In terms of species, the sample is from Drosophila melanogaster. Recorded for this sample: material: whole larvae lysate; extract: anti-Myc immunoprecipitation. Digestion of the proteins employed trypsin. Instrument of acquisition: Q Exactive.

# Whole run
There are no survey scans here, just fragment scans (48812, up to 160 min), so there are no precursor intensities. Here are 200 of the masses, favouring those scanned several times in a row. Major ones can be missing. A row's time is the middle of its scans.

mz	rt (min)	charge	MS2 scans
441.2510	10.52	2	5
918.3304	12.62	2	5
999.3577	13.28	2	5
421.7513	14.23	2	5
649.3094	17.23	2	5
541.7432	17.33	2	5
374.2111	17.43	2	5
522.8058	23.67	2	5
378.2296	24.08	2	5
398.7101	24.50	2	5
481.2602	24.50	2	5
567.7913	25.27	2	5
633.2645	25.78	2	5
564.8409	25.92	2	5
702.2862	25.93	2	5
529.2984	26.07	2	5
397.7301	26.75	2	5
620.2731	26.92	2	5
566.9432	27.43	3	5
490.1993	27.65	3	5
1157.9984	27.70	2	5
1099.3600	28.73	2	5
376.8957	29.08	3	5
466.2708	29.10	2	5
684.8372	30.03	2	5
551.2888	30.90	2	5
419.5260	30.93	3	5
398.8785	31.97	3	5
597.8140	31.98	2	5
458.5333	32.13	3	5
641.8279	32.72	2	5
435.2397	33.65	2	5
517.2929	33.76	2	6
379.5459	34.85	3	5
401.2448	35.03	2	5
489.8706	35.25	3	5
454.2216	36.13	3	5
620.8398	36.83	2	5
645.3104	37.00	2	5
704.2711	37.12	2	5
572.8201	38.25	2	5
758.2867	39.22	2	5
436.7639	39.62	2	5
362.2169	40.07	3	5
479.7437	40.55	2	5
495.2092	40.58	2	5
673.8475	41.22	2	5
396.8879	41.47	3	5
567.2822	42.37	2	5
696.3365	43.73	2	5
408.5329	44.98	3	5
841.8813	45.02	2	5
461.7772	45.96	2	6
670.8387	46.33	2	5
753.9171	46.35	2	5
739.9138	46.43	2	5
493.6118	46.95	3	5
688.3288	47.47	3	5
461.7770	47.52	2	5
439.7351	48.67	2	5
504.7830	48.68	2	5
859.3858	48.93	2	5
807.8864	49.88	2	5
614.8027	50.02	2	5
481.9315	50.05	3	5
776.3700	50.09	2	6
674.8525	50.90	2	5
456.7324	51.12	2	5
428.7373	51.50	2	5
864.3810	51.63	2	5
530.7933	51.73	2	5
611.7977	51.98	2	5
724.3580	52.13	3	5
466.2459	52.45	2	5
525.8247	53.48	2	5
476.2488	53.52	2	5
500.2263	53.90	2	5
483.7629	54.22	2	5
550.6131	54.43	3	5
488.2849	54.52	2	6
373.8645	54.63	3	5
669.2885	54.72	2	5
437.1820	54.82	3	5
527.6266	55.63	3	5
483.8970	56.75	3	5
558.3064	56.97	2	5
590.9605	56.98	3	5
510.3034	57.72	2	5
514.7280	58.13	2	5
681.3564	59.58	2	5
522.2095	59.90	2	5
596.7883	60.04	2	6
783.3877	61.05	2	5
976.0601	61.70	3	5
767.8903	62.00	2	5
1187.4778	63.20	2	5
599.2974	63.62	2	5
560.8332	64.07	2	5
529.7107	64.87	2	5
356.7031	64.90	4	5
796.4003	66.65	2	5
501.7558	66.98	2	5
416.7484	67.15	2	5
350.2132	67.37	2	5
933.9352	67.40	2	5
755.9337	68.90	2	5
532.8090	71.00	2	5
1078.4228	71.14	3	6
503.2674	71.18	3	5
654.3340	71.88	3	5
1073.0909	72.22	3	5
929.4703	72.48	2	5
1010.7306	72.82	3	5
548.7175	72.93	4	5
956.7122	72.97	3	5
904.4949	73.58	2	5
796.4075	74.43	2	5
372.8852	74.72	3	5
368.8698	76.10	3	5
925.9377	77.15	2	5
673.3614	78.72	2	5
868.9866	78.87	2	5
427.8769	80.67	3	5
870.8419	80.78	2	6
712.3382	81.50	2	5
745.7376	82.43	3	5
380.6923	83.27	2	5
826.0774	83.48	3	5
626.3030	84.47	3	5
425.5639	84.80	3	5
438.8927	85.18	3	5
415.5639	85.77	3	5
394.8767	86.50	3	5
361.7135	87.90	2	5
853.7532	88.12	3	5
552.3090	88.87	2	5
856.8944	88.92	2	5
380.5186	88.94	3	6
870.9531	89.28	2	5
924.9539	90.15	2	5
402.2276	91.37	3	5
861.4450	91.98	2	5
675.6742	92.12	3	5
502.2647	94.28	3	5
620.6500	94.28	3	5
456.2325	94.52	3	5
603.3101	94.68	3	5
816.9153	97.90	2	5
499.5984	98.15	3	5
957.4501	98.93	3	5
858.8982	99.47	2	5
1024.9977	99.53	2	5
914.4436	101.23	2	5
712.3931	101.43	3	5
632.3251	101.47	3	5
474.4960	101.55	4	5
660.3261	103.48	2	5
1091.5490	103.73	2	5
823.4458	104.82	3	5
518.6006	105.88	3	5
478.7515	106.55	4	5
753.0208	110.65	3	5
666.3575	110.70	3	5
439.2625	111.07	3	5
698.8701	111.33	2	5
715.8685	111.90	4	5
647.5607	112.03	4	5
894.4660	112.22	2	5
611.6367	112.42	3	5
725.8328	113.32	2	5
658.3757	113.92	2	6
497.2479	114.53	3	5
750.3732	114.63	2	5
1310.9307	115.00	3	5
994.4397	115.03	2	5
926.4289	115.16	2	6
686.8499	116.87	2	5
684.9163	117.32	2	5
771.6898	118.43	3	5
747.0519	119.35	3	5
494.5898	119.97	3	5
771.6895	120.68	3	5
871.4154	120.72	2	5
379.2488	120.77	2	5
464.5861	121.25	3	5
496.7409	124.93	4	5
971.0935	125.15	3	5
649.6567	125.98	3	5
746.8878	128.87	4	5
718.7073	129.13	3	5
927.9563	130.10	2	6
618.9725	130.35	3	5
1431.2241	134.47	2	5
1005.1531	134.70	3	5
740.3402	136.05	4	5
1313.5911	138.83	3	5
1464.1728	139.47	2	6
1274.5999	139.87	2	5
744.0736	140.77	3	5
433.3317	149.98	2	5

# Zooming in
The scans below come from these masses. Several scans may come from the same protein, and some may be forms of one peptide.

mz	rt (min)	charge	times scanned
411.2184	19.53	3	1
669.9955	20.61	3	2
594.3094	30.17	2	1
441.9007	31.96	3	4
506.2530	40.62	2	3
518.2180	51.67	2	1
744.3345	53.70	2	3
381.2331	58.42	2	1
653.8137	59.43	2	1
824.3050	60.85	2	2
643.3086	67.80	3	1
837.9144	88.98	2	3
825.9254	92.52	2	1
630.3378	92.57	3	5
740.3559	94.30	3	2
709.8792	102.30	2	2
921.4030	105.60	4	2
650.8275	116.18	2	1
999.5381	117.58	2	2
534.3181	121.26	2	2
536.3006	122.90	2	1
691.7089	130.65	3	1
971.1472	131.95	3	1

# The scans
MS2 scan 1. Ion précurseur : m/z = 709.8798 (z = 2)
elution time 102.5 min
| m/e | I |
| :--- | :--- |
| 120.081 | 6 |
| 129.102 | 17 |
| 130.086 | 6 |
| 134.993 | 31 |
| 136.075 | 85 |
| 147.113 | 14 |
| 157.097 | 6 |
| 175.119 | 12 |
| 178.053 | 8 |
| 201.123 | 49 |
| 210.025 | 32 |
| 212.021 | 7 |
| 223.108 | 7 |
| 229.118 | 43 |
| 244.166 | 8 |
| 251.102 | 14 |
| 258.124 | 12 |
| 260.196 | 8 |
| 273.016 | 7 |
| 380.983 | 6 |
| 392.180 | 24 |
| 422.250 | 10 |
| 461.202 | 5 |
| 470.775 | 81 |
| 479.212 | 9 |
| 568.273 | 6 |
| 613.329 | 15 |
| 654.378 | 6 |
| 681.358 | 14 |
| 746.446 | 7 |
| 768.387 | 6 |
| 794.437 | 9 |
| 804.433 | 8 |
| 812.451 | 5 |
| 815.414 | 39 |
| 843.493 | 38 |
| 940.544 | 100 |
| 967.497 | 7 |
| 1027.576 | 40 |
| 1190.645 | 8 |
Likeliest peptide: DLYSPPSNTAILK, near certain, 99%
Annotation:
m/z 129.102: y1-H2O
m/z 130.086: y1-NH3
m/z 136.075: imm. Y
m/z 147.113: y1
m/z 201.123: a2
m/z 223.108: YS-CO internal
m/z 229.118: b2
m/z 251.102: YS internal
m/z 260.196: y2
m/z 392.180: b3
m/z 422.250: y8²⁺
m/z 461.202: b4-H2O
m/z 470.775: y9²⁺
m/z 479.212: b4
m/z 568.273: PPSNTA internal
m/z 746.446: y7
m/z 843.493: y8
m/z 940.544: y9
m/z 1027.576: y10
m/z 1190.645: y11

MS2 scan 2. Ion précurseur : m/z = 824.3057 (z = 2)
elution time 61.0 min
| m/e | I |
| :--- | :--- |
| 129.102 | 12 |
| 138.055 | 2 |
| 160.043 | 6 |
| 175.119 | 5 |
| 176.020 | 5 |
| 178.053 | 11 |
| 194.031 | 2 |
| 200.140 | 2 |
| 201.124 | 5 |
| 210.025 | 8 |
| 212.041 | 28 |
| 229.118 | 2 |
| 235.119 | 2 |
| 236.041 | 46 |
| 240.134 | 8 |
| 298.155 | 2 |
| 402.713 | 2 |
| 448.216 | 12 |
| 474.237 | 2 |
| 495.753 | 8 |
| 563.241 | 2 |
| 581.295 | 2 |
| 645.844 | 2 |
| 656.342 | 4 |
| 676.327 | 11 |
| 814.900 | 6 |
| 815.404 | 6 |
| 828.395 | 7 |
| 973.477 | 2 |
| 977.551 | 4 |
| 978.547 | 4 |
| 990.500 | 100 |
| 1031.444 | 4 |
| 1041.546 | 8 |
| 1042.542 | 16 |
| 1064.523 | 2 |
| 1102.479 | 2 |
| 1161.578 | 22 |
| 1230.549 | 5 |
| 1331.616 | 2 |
Likeliest peptide: unknown

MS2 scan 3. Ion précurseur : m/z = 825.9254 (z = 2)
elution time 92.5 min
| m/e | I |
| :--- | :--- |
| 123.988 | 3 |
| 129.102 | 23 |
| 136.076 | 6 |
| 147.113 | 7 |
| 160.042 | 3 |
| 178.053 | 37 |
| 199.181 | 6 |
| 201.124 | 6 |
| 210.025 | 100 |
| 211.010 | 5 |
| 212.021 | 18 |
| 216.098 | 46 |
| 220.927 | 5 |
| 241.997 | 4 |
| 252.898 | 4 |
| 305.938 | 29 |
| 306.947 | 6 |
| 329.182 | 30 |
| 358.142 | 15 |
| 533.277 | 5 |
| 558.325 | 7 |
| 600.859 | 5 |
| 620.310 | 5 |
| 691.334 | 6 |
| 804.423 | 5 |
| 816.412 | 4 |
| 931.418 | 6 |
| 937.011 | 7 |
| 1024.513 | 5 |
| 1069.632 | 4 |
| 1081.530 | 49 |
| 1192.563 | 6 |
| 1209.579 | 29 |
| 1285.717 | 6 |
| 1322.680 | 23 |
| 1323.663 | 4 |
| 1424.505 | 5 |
Likeliest peptide: SQILQGGYLASQETR, near certain, 99%
Annotation:
m/z 136.076: imm. Y
m/z 216.098: b2
m/z 329.182: b3
m/z 533.277: y4
m/z 620.310: y5
m/z 691.334: y6
m/z 804.423: y7
m/z 1024.513: y9
m/z 1081.530: y10
m/z 1192.563: y11-NH3
m/z 1209.579: y11
m/z 1322.680: y12

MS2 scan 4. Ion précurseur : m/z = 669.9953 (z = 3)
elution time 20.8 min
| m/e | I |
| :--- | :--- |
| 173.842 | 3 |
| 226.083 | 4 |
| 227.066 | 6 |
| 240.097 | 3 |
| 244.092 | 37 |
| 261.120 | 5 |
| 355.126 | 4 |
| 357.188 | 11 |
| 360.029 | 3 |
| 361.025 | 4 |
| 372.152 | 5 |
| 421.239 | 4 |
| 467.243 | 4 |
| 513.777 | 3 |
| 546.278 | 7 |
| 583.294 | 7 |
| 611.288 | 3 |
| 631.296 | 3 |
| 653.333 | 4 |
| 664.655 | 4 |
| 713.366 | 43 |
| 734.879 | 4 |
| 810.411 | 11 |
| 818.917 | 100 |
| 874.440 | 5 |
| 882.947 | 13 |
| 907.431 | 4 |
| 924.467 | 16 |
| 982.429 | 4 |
Likeliest peptide: DQQPAGGRGDGQKPQQAGGR, very likely, 90%
Annotation:
m/z 226.083: b2-H2O
m/z 227.066: b2-NH3
m/z 244.092: b2
m/z 355.126: b3-NH3
m/z 357.188: y7²⁺
m/z 372.152: b3
m/z 421.239: y8²⁺
m/z 513.777: y10²⁺
m/z 546.278: y17³⁺
m/z 713.366: y7
m/z 734.879: y15²⁺
m/z 810.411: y17-NH3²⁺
m/z 818.917: y17²⁺
m/z 874.440: y18-NH3²⁺
m/z 882.947: y18²⁺
m/z 982.429: b10

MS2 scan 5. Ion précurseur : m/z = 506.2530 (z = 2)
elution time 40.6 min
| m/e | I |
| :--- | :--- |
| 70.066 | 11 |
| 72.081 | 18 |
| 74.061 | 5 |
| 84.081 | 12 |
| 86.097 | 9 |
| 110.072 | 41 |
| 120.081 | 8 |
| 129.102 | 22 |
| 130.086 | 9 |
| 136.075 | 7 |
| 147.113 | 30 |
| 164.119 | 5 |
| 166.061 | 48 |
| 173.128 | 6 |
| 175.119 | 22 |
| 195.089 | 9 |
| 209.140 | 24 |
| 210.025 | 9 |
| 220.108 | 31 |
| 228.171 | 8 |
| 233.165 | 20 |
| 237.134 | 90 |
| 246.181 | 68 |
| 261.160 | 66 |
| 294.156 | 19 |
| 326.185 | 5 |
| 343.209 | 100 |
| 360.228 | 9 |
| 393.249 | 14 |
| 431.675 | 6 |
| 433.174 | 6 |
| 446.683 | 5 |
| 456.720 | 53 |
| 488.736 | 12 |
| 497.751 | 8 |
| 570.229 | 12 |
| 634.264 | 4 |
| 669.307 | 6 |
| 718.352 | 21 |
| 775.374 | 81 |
Likeliest peptide: VHGPYDPAR, near certain, 99%
Annotation:
m/z 70.066: imm. P
m/z 72.081: imm. V
m/z 110.072: imm. H
m/z 136.075: imm. Y
m/z 175.119: y1
m/z 195.089: HG internal
m/z 209.140: a2
m/z 237.134: b2
m/z 294.156: b3
m/z 326.185: y3-NH3
m/z 343.209: y3
m/z 433.174: GPYD internal
m/z 456.720: y8²⁺
m/z 718.352: y6
m/z 775.374: y7

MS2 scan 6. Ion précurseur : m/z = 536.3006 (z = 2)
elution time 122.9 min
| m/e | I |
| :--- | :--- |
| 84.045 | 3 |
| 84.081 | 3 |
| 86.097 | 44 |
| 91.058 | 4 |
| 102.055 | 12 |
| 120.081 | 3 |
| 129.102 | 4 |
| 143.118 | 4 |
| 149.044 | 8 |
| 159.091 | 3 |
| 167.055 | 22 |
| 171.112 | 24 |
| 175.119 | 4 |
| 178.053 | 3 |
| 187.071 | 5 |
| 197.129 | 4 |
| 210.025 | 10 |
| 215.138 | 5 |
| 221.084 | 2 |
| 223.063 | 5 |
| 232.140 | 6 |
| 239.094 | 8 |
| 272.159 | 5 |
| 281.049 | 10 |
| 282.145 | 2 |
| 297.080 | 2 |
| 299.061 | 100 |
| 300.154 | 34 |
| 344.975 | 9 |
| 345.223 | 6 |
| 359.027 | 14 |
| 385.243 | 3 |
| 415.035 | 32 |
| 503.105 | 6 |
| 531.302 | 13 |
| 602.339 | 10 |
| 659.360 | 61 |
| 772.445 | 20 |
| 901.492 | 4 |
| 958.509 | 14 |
Likeliest peptide: LGEIGAWLGR, near certain, 99%
Annotation:
m/z 84.045: imm. E-H2O
m/z 86.097: imm. L/I
m/z 102.055: imm. E
m/z 143.118: a2
m/z 159.091: imm. W
m/z 171.112: b2
m/z 175.119: y1
m/z 187.071: GE internal
m/z 232.140: y2
m/z 272.159: a3
m/z 282.145: b3-H2O
m/z 300.154: b3
m/z 345.223: y3
m/z 531.302: y4
m/z 602.339: y5
m/z 659.360: y6
m/z 772.445: y7
m/z 901.492: y8
m/z 958.509: y9

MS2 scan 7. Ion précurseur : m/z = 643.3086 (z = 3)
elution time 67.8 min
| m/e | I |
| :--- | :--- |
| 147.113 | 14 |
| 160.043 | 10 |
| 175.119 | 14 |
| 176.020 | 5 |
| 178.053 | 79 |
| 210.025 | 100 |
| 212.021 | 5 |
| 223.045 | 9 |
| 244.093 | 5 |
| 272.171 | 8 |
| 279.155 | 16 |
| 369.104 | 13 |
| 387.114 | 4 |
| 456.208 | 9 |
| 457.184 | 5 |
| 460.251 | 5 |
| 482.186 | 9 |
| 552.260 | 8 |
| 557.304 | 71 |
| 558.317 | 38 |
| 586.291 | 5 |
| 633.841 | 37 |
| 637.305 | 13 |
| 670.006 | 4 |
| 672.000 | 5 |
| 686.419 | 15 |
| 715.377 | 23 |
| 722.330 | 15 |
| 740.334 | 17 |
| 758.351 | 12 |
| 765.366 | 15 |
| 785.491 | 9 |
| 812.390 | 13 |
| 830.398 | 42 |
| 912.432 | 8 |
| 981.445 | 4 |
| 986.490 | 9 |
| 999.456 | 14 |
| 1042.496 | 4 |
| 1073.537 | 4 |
Likeliest peptide: MTHSLSTPSGVDGTPSTPR, near certain, 99%
Annotation:
m/z 175.119: y1
m/z 272.171: y2
m/z 279.155: y5²⁺
m/z 456.208: PSGVD internal
m/z 457.184: b4
m/z 460.251: y4
m/z 552.260: b5-H2O
m/z 557.304: y5
m/z 637.305: prec-H2O³⁺
m/z 715.377: y7
m/z 740.334: b7-H2O
m/z 758.351: b7
m/z 812.390: y8-H2O
m/z 830.398: y8
m/z 912.432: y9-NH3
m/z 981.445: b10-H2O
m/z 986.490: y10
m/z 999.456: b10

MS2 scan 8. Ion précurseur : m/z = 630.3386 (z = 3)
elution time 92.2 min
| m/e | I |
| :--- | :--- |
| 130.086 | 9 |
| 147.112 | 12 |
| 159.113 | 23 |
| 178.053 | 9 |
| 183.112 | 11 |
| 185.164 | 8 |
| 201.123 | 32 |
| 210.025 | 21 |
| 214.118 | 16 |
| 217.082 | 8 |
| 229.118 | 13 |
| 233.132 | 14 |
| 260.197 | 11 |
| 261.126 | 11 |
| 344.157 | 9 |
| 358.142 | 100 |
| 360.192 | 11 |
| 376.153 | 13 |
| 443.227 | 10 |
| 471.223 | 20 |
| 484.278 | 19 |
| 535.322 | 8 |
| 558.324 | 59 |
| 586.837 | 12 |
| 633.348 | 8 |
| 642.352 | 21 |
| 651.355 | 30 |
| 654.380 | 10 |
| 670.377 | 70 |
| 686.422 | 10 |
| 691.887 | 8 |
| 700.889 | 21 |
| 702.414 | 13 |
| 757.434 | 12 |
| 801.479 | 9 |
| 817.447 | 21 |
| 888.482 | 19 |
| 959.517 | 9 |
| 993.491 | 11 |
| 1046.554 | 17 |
Likeliest peptide: unidentified

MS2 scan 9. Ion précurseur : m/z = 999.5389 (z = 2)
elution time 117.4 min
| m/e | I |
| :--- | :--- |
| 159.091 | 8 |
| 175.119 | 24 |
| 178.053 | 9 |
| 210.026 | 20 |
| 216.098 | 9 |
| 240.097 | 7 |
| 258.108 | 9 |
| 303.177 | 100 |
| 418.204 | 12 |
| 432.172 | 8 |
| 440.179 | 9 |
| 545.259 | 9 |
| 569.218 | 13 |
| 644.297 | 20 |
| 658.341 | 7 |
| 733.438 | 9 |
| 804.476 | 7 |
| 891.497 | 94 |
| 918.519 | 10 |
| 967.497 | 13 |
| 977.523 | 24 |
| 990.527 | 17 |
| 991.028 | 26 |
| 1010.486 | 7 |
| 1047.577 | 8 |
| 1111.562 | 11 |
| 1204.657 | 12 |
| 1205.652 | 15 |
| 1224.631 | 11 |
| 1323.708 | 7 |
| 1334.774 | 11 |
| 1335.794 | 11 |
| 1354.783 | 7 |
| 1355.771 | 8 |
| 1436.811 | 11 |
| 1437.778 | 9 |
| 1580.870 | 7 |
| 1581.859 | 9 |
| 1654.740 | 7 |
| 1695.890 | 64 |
Likeliest peptide: TDSQILVLTNLRPEDAGR, very likely, 90%
Annotation:
m/z 175.119: y1
m/z 216.098: SQ internal
m/z 303.177: y3
m/z 418.204: y4
m/z 432.172: b4
m/z 545.259: b5
m/z 644.297: y6
m/z 658.341: b6
m/z 891.497: y16²⁺
m/z 990.527: prec-H2O²⁺
m/z 991.028: prec-NH3²⁺
m/z 1224.631: y11-NH3
m/z 1323.708: y12-NH3
m/z 1580.870: b14
m/z 1581.859: b14 iso1
m/z 1695.890: b15

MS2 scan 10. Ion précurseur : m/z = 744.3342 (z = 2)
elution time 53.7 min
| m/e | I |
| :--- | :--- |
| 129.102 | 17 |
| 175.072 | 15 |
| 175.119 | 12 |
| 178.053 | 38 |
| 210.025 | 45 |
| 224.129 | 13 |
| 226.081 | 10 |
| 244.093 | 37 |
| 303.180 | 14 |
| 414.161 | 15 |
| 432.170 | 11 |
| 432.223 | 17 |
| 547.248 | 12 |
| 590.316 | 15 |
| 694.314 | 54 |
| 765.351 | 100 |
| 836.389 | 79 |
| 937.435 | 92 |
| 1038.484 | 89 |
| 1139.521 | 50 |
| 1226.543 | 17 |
Likeliest peptide: SSSSTTTAAFDEQR, near certain, 99%
Annotation:
m/z 175.072: b2
m/z 175.119: y1
m/z 244.093: b3-H2O
m/z 303.180: y2
m/z 432.170: b5-H2O
m/z 432.223: y3
m/z 547.248: y4
m/z 694.314: y5
m/z 765.351: y6
m/z 836.389: y7
m/z 937.435: y8
m/z 1038.484: y9
m/z 1139.521: y10
m/z 1226.543: y11

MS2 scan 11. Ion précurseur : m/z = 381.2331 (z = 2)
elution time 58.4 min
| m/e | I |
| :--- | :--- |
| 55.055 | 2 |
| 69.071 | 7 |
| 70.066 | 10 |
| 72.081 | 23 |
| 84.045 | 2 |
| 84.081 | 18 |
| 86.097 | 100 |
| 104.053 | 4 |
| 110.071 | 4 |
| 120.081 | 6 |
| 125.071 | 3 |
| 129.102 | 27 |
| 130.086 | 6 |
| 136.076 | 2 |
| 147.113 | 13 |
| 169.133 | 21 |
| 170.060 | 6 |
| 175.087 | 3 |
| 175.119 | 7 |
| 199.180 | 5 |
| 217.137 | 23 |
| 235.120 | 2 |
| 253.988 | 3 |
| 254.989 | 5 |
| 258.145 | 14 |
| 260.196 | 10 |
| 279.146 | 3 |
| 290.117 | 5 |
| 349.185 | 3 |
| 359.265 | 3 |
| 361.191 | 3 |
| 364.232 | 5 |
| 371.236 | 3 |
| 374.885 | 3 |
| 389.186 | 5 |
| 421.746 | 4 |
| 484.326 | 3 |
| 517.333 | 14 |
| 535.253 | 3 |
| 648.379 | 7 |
Likeliest peptide: IMSAVIK, near certain, 99%
Annotation:
m/z 72.081: imm. V
m/z 84.081: imm. K-NH3
m/z 86.097: imm. L/I
m/z 104.053: imm. M
m/z 129.102: y1-H2O
m/z 130.086: y1-NH3
m/z 147.113: y1
m/z 217.137: a2
m/z 258.145: SAV internal
m/z 260.196: y2
m/z 290.117: MSA internal
m/z 359.265: y3
m/z 389.186: MSAV internal
m/z 517.333: y5
m/z 648.379: y6

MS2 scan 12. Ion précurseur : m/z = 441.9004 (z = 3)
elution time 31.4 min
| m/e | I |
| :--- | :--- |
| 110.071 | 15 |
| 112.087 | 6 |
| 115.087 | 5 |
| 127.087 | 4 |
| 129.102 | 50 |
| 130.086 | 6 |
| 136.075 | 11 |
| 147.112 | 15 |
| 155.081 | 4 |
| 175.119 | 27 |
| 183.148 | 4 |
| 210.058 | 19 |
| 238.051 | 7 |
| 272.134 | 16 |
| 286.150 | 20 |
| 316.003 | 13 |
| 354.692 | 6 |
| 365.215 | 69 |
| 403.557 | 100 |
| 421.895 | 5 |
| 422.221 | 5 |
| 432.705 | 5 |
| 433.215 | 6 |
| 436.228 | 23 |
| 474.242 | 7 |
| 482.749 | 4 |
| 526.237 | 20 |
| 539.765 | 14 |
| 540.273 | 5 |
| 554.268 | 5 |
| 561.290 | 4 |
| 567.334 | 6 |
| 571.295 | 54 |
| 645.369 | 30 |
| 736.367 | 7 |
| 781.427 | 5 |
Likeliest peptide: DDRRPLPNNAR, near certain, 99%
Annotation:
m/z 112.087: imm. R-NH3
m/z 175.119: y1
m/z 272.134: b4²⁺
m/z 286.150: y5²⁺
m/z 365.215: y9³⁺
m/z 403.557: y10³⁺
m/z 436.228: prec-NH3³⁺
m/z 474.242: y4
m/z 482.749: b8²⁺
m/z 526.237: b4-NH3
m/z 539.765: b9²⁺
m/z 554.268: y5-NH3
m/z 571.295: y5
m/z 736.367: b6-NH3
m/z 781.427: y7

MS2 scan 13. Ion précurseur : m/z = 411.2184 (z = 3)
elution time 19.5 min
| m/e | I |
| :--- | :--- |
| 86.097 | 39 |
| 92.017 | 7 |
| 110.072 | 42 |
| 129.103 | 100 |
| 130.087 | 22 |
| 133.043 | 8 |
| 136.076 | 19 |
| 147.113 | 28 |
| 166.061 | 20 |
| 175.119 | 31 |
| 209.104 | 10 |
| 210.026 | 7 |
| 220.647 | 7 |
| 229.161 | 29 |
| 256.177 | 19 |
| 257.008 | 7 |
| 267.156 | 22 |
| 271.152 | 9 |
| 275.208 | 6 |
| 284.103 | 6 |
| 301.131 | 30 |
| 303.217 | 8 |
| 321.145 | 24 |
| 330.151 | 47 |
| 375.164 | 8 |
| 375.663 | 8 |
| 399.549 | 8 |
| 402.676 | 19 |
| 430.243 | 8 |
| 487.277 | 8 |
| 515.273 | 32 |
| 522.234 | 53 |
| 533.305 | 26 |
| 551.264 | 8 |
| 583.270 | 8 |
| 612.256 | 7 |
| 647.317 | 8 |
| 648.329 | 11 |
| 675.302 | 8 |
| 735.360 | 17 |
Likeliest peptide: RVPGSSDTERK, near certain, 98%
Annotation:
m/z 129.103: y1-H2O
m/z 130.087: y1-NH3
m/z 147.113: y1
m/z 256.177: b2
m/z 267.156: y4²⁺
m/z 303.217: y2
m/z 533.305: y4
m/z 648.329: y5
m/z 735.360: y6

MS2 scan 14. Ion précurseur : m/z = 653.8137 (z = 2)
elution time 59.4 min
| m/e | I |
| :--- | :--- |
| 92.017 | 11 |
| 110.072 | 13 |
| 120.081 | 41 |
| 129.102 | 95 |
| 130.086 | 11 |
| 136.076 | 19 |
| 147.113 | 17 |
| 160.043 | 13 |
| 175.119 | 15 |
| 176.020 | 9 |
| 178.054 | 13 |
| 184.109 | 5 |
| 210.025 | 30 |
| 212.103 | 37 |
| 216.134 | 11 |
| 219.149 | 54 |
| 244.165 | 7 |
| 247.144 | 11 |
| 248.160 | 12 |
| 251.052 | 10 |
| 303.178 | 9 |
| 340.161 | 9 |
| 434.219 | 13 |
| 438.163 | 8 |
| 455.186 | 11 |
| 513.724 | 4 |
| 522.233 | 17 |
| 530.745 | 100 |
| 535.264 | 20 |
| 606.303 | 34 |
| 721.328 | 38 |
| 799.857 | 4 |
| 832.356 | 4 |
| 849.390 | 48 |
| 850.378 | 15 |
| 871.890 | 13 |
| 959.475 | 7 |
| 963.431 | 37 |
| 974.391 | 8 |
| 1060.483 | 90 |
Likeliest peptide: FVPNQDATMQR, near certain, 99%
Annotation:
m/z 120.081: imm. F
m/z 175.119: y1
m/z 184.109: PN-CO internal
m/z 212.103: PN internal
m/z 219.149: a2
m/z 247.144: b2
m/z 303.178: y2
m/z 340.161: PNQ internal
m/z 434.219: y3
m/z 455.186: PNQD internal
m/z 522.233: y9-NH3²⁺
m/z 530.745: y9²⁺
m/z 535.264: y4
m/z 606.303: y5
m/z 721.328: y6
m/z 832.356: y7-NH3
m/z 849.390: y7
m/z 963.431: y8
m/z 1060.483: y9

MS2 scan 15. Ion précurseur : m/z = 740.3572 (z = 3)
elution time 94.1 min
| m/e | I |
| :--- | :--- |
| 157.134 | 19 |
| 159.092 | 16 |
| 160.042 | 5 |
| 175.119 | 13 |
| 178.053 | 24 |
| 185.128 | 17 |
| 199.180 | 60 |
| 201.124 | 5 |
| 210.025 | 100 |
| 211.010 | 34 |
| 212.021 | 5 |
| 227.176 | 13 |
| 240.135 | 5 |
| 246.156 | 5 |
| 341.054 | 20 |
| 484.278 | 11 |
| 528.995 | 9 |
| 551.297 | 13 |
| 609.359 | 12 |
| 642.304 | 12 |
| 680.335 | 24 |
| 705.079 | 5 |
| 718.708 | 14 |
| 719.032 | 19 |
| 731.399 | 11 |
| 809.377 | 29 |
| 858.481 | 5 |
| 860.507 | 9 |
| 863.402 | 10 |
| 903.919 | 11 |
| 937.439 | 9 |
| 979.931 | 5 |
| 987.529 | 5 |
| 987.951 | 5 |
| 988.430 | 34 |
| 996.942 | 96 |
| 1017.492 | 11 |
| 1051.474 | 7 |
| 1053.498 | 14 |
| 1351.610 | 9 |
Likeliest peptide: LIWSRPDGNENQEEYNVR, near certain, 99%
Annotation:
m/z 159.092: imm. W
m/z 175.119: y1
m/z 199.180: a2
m/z 227.176: b2
m/z 551.297: y4
m/z 680.335: y5
m/z 809.377: y6
m/z 903.919: y15²⁺
m/z 937.439: y7
m/z 987.951: y16-H2O²⁺
m/z 988.430: y16-NH3²⁺
m/z 996.942: y16²⁺
m/z 1051.474: y8
m/z 1053.498: y17²⁺
m/z 1351.610: y11

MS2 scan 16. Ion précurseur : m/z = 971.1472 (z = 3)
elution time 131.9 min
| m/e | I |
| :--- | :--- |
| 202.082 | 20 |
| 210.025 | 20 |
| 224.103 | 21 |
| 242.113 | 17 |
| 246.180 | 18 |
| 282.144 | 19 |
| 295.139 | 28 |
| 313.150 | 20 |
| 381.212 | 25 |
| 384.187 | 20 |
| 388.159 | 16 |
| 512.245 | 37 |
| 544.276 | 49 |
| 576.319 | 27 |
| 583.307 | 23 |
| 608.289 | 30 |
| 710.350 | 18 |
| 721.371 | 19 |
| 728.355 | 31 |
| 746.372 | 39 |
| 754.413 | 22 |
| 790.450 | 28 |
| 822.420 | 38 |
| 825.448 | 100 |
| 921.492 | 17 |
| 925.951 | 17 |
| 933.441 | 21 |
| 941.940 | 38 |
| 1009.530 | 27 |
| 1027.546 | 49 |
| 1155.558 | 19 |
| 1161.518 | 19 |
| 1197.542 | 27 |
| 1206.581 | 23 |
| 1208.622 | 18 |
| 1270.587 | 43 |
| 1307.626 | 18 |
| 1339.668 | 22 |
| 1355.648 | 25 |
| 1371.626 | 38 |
Likeliest peptide: no confident match

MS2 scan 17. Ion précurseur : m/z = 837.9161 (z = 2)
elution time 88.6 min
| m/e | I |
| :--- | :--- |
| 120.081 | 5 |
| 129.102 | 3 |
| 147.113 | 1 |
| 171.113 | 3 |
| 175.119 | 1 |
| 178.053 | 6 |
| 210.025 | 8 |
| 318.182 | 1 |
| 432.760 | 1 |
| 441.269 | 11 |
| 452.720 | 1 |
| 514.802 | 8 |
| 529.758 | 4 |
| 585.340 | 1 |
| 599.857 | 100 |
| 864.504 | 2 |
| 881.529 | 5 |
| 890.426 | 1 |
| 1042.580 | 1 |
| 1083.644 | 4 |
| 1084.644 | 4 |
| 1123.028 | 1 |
Likeliest peptide: no peptide assigned

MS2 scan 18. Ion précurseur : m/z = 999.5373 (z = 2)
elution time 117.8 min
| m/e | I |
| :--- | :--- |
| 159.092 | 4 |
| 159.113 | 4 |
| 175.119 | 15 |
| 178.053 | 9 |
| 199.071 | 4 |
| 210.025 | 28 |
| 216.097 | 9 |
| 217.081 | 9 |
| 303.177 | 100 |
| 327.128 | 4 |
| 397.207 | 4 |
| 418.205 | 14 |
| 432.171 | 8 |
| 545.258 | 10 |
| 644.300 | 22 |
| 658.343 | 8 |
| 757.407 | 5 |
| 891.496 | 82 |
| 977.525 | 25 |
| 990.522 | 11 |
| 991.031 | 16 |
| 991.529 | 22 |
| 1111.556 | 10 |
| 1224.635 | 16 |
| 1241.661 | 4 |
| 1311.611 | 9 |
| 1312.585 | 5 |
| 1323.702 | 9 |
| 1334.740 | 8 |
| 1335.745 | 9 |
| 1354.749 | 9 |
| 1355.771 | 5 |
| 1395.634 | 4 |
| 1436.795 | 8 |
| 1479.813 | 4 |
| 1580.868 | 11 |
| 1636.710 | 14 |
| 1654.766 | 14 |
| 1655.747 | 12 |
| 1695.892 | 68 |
Same precursor as scan 9 and at about the same time. Shared peaks include scan 9's b6, b14, b15, y1, y3, y4, y6 and y16²⁺.
Likeliest peptide: TDSQILVLTNLRPEDAGR, near certain, 99%
Annotation:
m/z 175.119: y1
m/z 199.071: b2-H2O
m/z 216.097: SQ internal
m/z 217.081: b2
m/z 303.177: y3
m/z 418.205: y4
m/z 432.171: b4
m/z 545.258: b5
m/z 644.300: y6
m/z 658.343: b6
m/z 757.407: b7
m/z 891.496: y16²⁺
m/z 990.522: prec-H2O²⁺
m/z 991.031: prec-NH3²⁺
m/z 991.529: prec-NH3²⁺ iso1
m/z 1111.556: y10-NH3
m/z 1224.635: y11-NH3
m/z 1241.661: y11
m/z 1323.702: y12-NH3
m/z 1436.795: y13-NH3
m/z 1580.868: b14
m/z 1695.892: b15

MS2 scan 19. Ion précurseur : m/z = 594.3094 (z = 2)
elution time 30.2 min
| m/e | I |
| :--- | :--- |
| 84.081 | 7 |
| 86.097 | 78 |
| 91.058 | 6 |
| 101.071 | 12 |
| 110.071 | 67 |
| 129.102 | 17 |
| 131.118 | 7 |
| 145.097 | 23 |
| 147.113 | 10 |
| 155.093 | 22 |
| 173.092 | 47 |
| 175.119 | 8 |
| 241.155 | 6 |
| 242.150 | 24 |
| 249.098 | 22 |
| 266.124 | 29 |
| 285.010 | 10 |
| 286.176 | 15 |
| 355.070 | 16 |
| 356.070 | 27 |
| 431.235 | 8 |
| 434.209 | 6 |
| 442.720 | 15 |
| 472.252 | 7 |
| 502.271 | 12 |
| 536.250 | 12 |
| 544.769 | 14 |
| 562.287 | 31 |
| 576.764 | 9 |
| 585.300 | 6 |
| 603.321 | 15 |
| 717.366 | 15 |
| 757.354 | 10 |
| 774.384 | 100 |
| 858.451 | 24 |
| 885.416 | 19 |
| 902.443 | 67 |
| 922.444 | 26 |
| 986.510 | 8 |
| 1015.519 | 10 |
Likeliest peptide: TAIQGNTANAAR, near certain, 99%
Annotation:
m/z 86.097: imm. L/I
m/z 101.071: imm. Q
m/z 145.097: a2
m/z 173.092: b2
m/z 175.119: y1
m/z 242.150: IQ internal
m/z 286.176: b3
m/z 431.235: y4
m/z 442.720: y9-H2O²⁺
m/z 502.271: y5
m/z 585.300: b6
m/z 603.321: y6
m/z 717.366: y7
m/z 757.354: y8-NH3
m/z 774.384: y8
m/z 885.416: y9-NH3
m/z 902.443: y9
m/z 1015.519: y10

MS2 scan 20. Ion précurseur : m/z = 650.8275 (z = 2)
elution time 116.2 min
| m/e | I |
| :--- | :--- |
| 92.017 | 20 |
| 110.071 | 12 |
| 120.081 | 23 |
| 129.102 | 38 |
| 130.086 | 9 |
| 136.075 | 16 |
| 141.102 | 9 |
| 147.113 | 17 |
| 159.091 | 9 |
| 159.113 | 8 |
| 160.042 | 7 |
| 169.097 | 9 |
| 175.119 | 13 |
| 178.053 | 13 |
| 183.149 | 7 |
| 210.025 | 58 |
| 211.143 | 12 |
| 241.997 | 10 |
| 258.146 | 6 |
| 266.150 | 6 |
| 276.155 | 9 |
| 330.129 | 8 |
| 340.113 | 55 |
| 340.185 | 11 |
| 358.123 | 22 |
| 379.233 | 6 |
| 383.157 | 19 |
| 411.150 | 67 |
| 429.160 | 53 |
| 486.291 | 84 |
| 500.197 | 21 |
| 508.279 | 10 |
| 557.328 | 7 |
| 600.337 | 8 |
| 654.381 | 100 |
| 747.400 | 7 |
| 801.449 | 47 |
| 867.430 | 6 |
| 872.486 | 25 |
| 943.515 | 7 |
Likeliest peptide: no confident match

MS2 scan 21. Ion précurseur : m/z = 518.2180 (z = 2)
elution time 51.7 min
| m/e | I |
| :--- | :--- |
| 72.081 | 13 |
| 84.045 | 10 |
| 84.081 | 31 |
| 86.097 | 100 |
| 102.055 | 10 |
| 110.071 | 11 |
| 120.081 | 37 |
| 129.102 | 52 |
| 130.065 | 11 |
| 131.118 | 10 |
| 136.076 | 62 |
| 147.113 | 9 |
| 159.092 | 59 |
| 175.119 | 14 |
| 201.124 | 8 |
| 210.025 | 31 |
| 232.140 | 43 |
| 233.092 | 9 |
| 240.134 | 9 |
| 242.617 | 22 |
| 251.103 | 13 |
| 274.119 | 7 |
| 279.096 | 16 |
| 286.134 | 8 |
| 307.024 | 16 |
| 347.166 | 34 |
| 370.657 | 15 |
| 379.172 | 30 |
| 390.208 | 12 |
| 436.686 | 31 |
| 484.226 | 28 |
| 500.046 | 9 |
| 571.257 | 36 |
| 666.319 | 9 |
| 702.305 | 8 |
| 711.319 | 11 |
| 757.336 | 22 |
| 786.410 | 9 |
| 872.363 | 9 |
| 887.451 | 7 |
Likeliest peptide: YDWSHN[Deamidated]GR, near certain, 99%
Annotation:
m/z 110.071: imm. H
m/z 136.076: imm. Y
m/z 159.092: imm. W
m/z 175.119: y1
m/z 232.140: y2
m/z 242.617: y4²⁺
m/z 251.103: a2
m/z 274.119: WS internal
m/z 279.096: b2
m/z 286.134: y5²⁺
m/z 347.166: y3
m/z 370.657: y6-NH3²⁺
m/z 379.172: y6²⁺
m/z 436.686: y7²⁺
m/z 484.226: y4
m/z 571.257: y5
m/z 757.336: y6
m/z 872.363: y7

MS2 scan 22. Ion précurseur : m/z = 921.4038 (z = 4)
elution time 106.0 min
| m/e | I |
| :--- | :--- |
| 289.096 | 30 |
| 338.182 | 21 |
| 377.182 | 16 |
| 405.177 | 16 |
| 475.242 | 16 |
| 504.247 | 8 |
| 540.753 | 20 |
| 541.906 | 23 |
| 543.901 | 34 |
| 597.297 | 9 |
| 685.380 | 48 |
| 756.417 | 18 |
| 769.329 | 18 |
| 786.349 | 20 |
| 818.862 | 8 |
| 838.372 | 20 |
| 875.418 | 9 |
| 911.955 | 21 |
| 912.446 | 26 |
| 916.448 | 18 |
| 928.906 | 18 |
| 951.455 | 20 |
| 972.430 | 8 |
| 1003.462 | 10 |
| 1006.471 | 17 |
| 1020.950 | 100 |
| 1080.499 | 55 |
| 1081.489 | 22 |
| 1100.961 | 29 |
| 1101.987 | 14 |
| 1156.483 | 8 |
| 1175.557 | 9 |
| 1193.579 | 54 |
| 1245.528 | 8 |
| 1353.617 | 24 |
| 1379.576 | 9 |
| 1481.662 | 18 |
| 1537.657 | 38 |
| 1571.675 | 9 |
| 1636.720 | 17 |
Likeliest peptide: TPGATHASDIELC[Carbamidomethyl]QC[Carbamidomethyl]PSGYVGTSC[Carbamidomethyl]ESC[Carbamidomethyl]APLHYR via the M+1 peak, near certain, 99%
Annotation:
m/z 289.096: C[Carbamidomethyl]Q internal
m/z 338.182: y2
m/z 377.182: GYVG internal
m/z 405.177: PSGY internal
m/z 475.242: y3
m/z 504.247: PSGYV internal
m/z 540.753: b11²⁺
m/z 597.297: b12²⁺
m/z 685.380: y5
m/z 756.417: y6
m/z 769.329: y13²⁺
m/z 818.862: y14²⁺
m/z 838.372: b9
m/z 916.448: y7
m/z 928.906: y16²⁺
m/z 951.455: b10
m/z 972.430: y17²⁺
m/z 1020.950: y18²⁺
m/z 1080.499: b11
m/z 1100.961: y19²⁺
m/z 1156.483: y20-NH3²⁺
m/z 1175.557: b12-H2O
m/z 1193.579: b12
m/z 1353.617: b13
m/z 1379.576: y11
m/z 1481.662: b14
m/z 1537.657: y13
m/z 1636.720: y14

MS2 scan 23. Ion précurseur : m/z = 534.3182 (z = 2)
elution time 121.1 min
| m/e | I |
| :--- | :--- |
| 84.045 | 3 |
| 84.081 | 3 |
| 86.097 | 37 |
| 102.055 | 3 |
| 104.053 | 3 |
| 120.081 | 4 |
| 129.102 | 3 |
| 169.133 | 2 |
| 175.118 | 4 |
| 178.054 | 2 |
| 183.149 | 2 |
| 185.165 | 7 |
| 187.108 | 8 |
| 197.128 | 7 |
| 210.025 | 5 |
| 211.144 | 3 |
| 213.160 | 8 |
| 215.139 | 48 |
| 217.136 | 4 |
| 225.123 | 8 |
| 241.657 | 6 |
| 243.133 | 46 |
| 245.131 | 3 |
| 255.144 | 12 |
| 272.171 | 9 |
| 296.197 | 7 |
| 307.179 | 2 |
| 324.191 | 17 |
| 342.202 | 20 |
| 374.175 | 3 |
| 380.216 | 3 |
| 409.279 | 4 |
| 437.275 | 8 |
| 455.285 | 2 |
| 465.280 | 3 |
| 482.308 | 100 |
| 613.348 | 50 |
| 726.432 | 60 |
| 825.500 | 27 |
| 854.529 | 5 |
Likeliest peptide: ELVLMPLPR, near certain, 99%
Annotation:
m/z 84.045: imm. E-H2O
m/z 86.097: imm. L/I
m/z 102.055: a1
m/z 104.053: imm. M
m/z 175.118: y1
m/z 183.149: PL-CO internal
m/z 185.165: LV-CO internal
m/z 211.144: PL internal
m/z 213.160: LV internal
m/z 215.139: a2
m/z 217.136: LM-CO internal
m/z 225.123: b2-H2O
m/z 241.657: y4²⁺
m/z 243.133: b2
m/z 245.131: LM internal
m/z 255.144: y2-NH3
m/z 272.171: y2
m/z 307.179: y5²⁺
m/z 324.191: b3-H2O
m/z 342.202: b3
m/z 437.275: b4-H2O
m/z 455.285: b4
m/z 465.280: y4-NH3
m/z 482.308: y4
m/z 613.348: y5
m/z 726.432: y6
m/z 825.500: y7

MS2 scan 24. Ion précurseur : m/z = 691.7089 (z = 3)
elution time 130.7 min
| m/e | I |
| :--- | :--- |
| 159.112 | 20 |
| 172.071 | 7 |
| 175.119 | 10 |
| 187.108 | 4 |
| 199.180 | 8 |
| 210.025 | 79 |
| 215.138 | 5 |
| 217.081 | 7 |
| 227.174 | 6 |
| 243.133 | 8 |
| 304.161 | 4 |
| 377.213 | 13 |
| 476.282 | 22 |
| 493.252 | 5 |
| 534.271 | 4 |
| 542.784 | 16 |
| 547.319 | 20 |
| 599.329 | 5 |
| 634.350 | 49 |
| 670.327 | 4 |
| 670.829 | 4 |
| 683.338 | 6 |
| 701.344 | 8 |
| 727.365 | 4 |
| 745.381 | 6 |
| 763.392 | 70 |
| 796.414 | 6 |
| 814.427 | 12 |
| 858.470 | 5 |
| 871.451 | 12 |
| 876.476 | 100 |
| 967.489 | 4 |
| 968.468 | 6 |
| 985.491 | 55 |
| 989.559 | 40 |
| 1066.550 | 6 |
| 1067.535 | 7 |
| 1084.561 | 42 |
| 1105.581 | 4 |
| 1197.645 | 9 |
Likeliest peptide: VPTQSTSIGNVILESAVTTR, near certain, 98%
Annotation:
m/z 172.071: GN internal
m/z 175.119: y1
m/z 199.180: IL-CO internal
m/z 215.138: LE-CO internal
m/z 217.081: ES internal
m/z 227.174: IL internal
m/z 243.133: LE internal
m/z 377.213: y3
m/z 476.282: y4
m/z 547.319: y5
m/z 634.350: y6
m/z 683.338: b7-H2O
m/z 701.344: b7
m/z 745.381: y7-H2O
m/z 763.392: y7
m/z 796.414: b8-H2O
m/z 814.427: b8
m/z 858.470: y8-H2O
m/z 871.451: b9
m/z 876.476: y8
m/z 967.489: b10-H2O
m/z 968.468: b10-NH3
m/z 985.491: b10
m/z 989.559: y9
m/z 1066.550: b11-H2O
m/z 1067.535: b11-NH3
m/z 1084.561: b11
m/z 1197.645: b12

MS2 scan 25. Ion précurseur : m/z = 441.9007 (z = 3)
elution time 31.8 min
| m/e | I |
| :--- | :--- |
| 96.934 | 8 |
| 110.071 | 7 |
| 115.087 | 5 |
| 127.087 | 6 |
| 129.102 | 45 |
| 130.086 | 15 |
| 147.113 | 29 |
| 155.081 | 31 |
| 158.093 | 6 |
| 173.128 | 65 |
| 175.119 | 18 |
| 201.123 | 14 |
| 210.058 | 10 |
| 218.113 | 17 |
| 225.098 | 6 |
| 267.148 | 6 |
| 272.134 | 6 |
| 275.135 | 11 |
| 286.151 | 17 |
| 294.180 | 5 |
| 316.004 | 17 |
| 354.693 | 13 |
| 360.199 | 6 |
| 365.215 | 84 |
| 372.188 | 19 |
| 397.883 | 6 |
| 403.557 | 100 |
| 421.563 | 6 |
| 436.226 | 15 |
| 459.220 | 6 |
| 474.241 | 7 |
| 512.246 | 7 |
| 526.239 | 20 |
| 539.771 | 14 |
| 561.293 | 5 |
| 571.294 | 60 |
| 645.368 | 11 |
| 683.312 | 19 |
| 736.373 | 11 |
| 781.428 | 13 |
Same precursor as scan 12 and at about the same time. Recurring here: scan 12's b9²⁺, y1, y4, y5, y5²⁺, y7, y9³⁺ and y10³⁺.
Likeliest peptide: DDRRPLPNNAR, near certain, 99%
Annotation:
m/z 158.093: y1-NH3
m/z 175.119: y1
m/z 272.134: b4²⁺
m/z 286.151: y5²⁺
m/z 360.199: y3
m/z 365.215: y9³⁺
m/z 403.557: y10³⁺
m/z 436.226: prec-NH3³⁺
m/z 474.241: y4
m/z 526.239: b4-NH3
m/z 539.771: b9²⁺
m/z 571.294: y5
m/z 736.373: b6-NH3
m/z 781.428: y7

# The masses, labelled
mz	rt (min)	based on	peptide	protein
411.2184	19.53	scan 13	RVPGSSDTERK	larp
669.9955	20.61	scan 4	DQQPAGGRGDGQKPQQAGGR	larp
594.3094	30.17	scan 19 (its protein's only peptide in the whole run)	TAIQGNTANAAR	RE29457p (E4NKK5) (rests on one peptide)
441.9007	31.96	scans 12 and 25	DDRRPLPNNAR	trol
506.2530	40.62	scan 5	VHGPYDPAR	ATPsynF
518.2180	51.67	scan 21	YDWSHN[Deamidated]GR	trol
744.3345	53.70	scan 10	SSSSTTTAAFDEQR	larp
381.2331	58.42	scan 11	IMSAVIK	brm
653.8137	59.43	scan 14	FVPNQDATMQR	Cdep
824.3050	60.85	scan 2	unknown	-
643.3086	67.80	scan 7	MTHSLSTPSGVDGTPSTPR	Cdep
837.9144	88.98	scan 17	unknown	-
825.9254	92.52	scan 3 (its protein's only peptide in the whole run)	SQILQGGYLASQETR	enok (rests on one peptide)
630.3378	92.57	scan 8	unknown	-
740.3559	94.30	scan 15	LIWSRPDGNENQEEYNVR	trol
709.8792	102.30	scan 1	DLYSPPSNTAILK	trol
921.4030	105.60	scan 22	TPGATHASDIELC[Carbamidomethyl]QC[Carbamidomethyl]PSGYVGTSC[Carbamidomethyl]ESC[Carbamidomethyl]APLHYR via the M+1 peak	trol
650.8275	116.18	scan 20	unknown	-
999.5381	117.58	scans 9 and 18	TDSQILVLTNLRPEDAGR	trol
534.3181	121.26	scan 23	ELVLMPLPR	trol
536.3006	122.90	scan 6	LGEIGAWLGR	ATPsynF
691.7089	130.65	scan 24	VPTQSTSIGNVILESAVTTR	trol
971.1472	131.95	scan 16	unknown	-

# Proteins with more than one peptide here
- Scans 1, 9, 12, 15, 18, 21, 22, 23, 24 and 25: 8 peptides of Terribly reduced optic lobes, isoform BD (trol, A0ACD4DAU3). These scans cover residues 2511-2528, 2569-2621, 2917-2924, 3210-3222, 3365-3373 and 3505-3533 of its 4489 residues.
- Scans 4, 10 and 13: 3 peptides of La-related protein 1 (larp, Q9VAW5). These scans cover residues 141-171 and 616-629 of its 1673 residues.
- Scans 5 and 6: 2 peptides of Putative ATP synthase subunit f, mitochondrial (ATPsynF, Q9W141). These scans cover residues 14-22 and 36-45 of its 107 residues.
- Scans 7 and 14: 2 peptides of Moesin/ezrin/radixin homolog 1 (Cdep, A8JQT5). These scans cover residues 44-62 and 218-228 of its 4273 residues.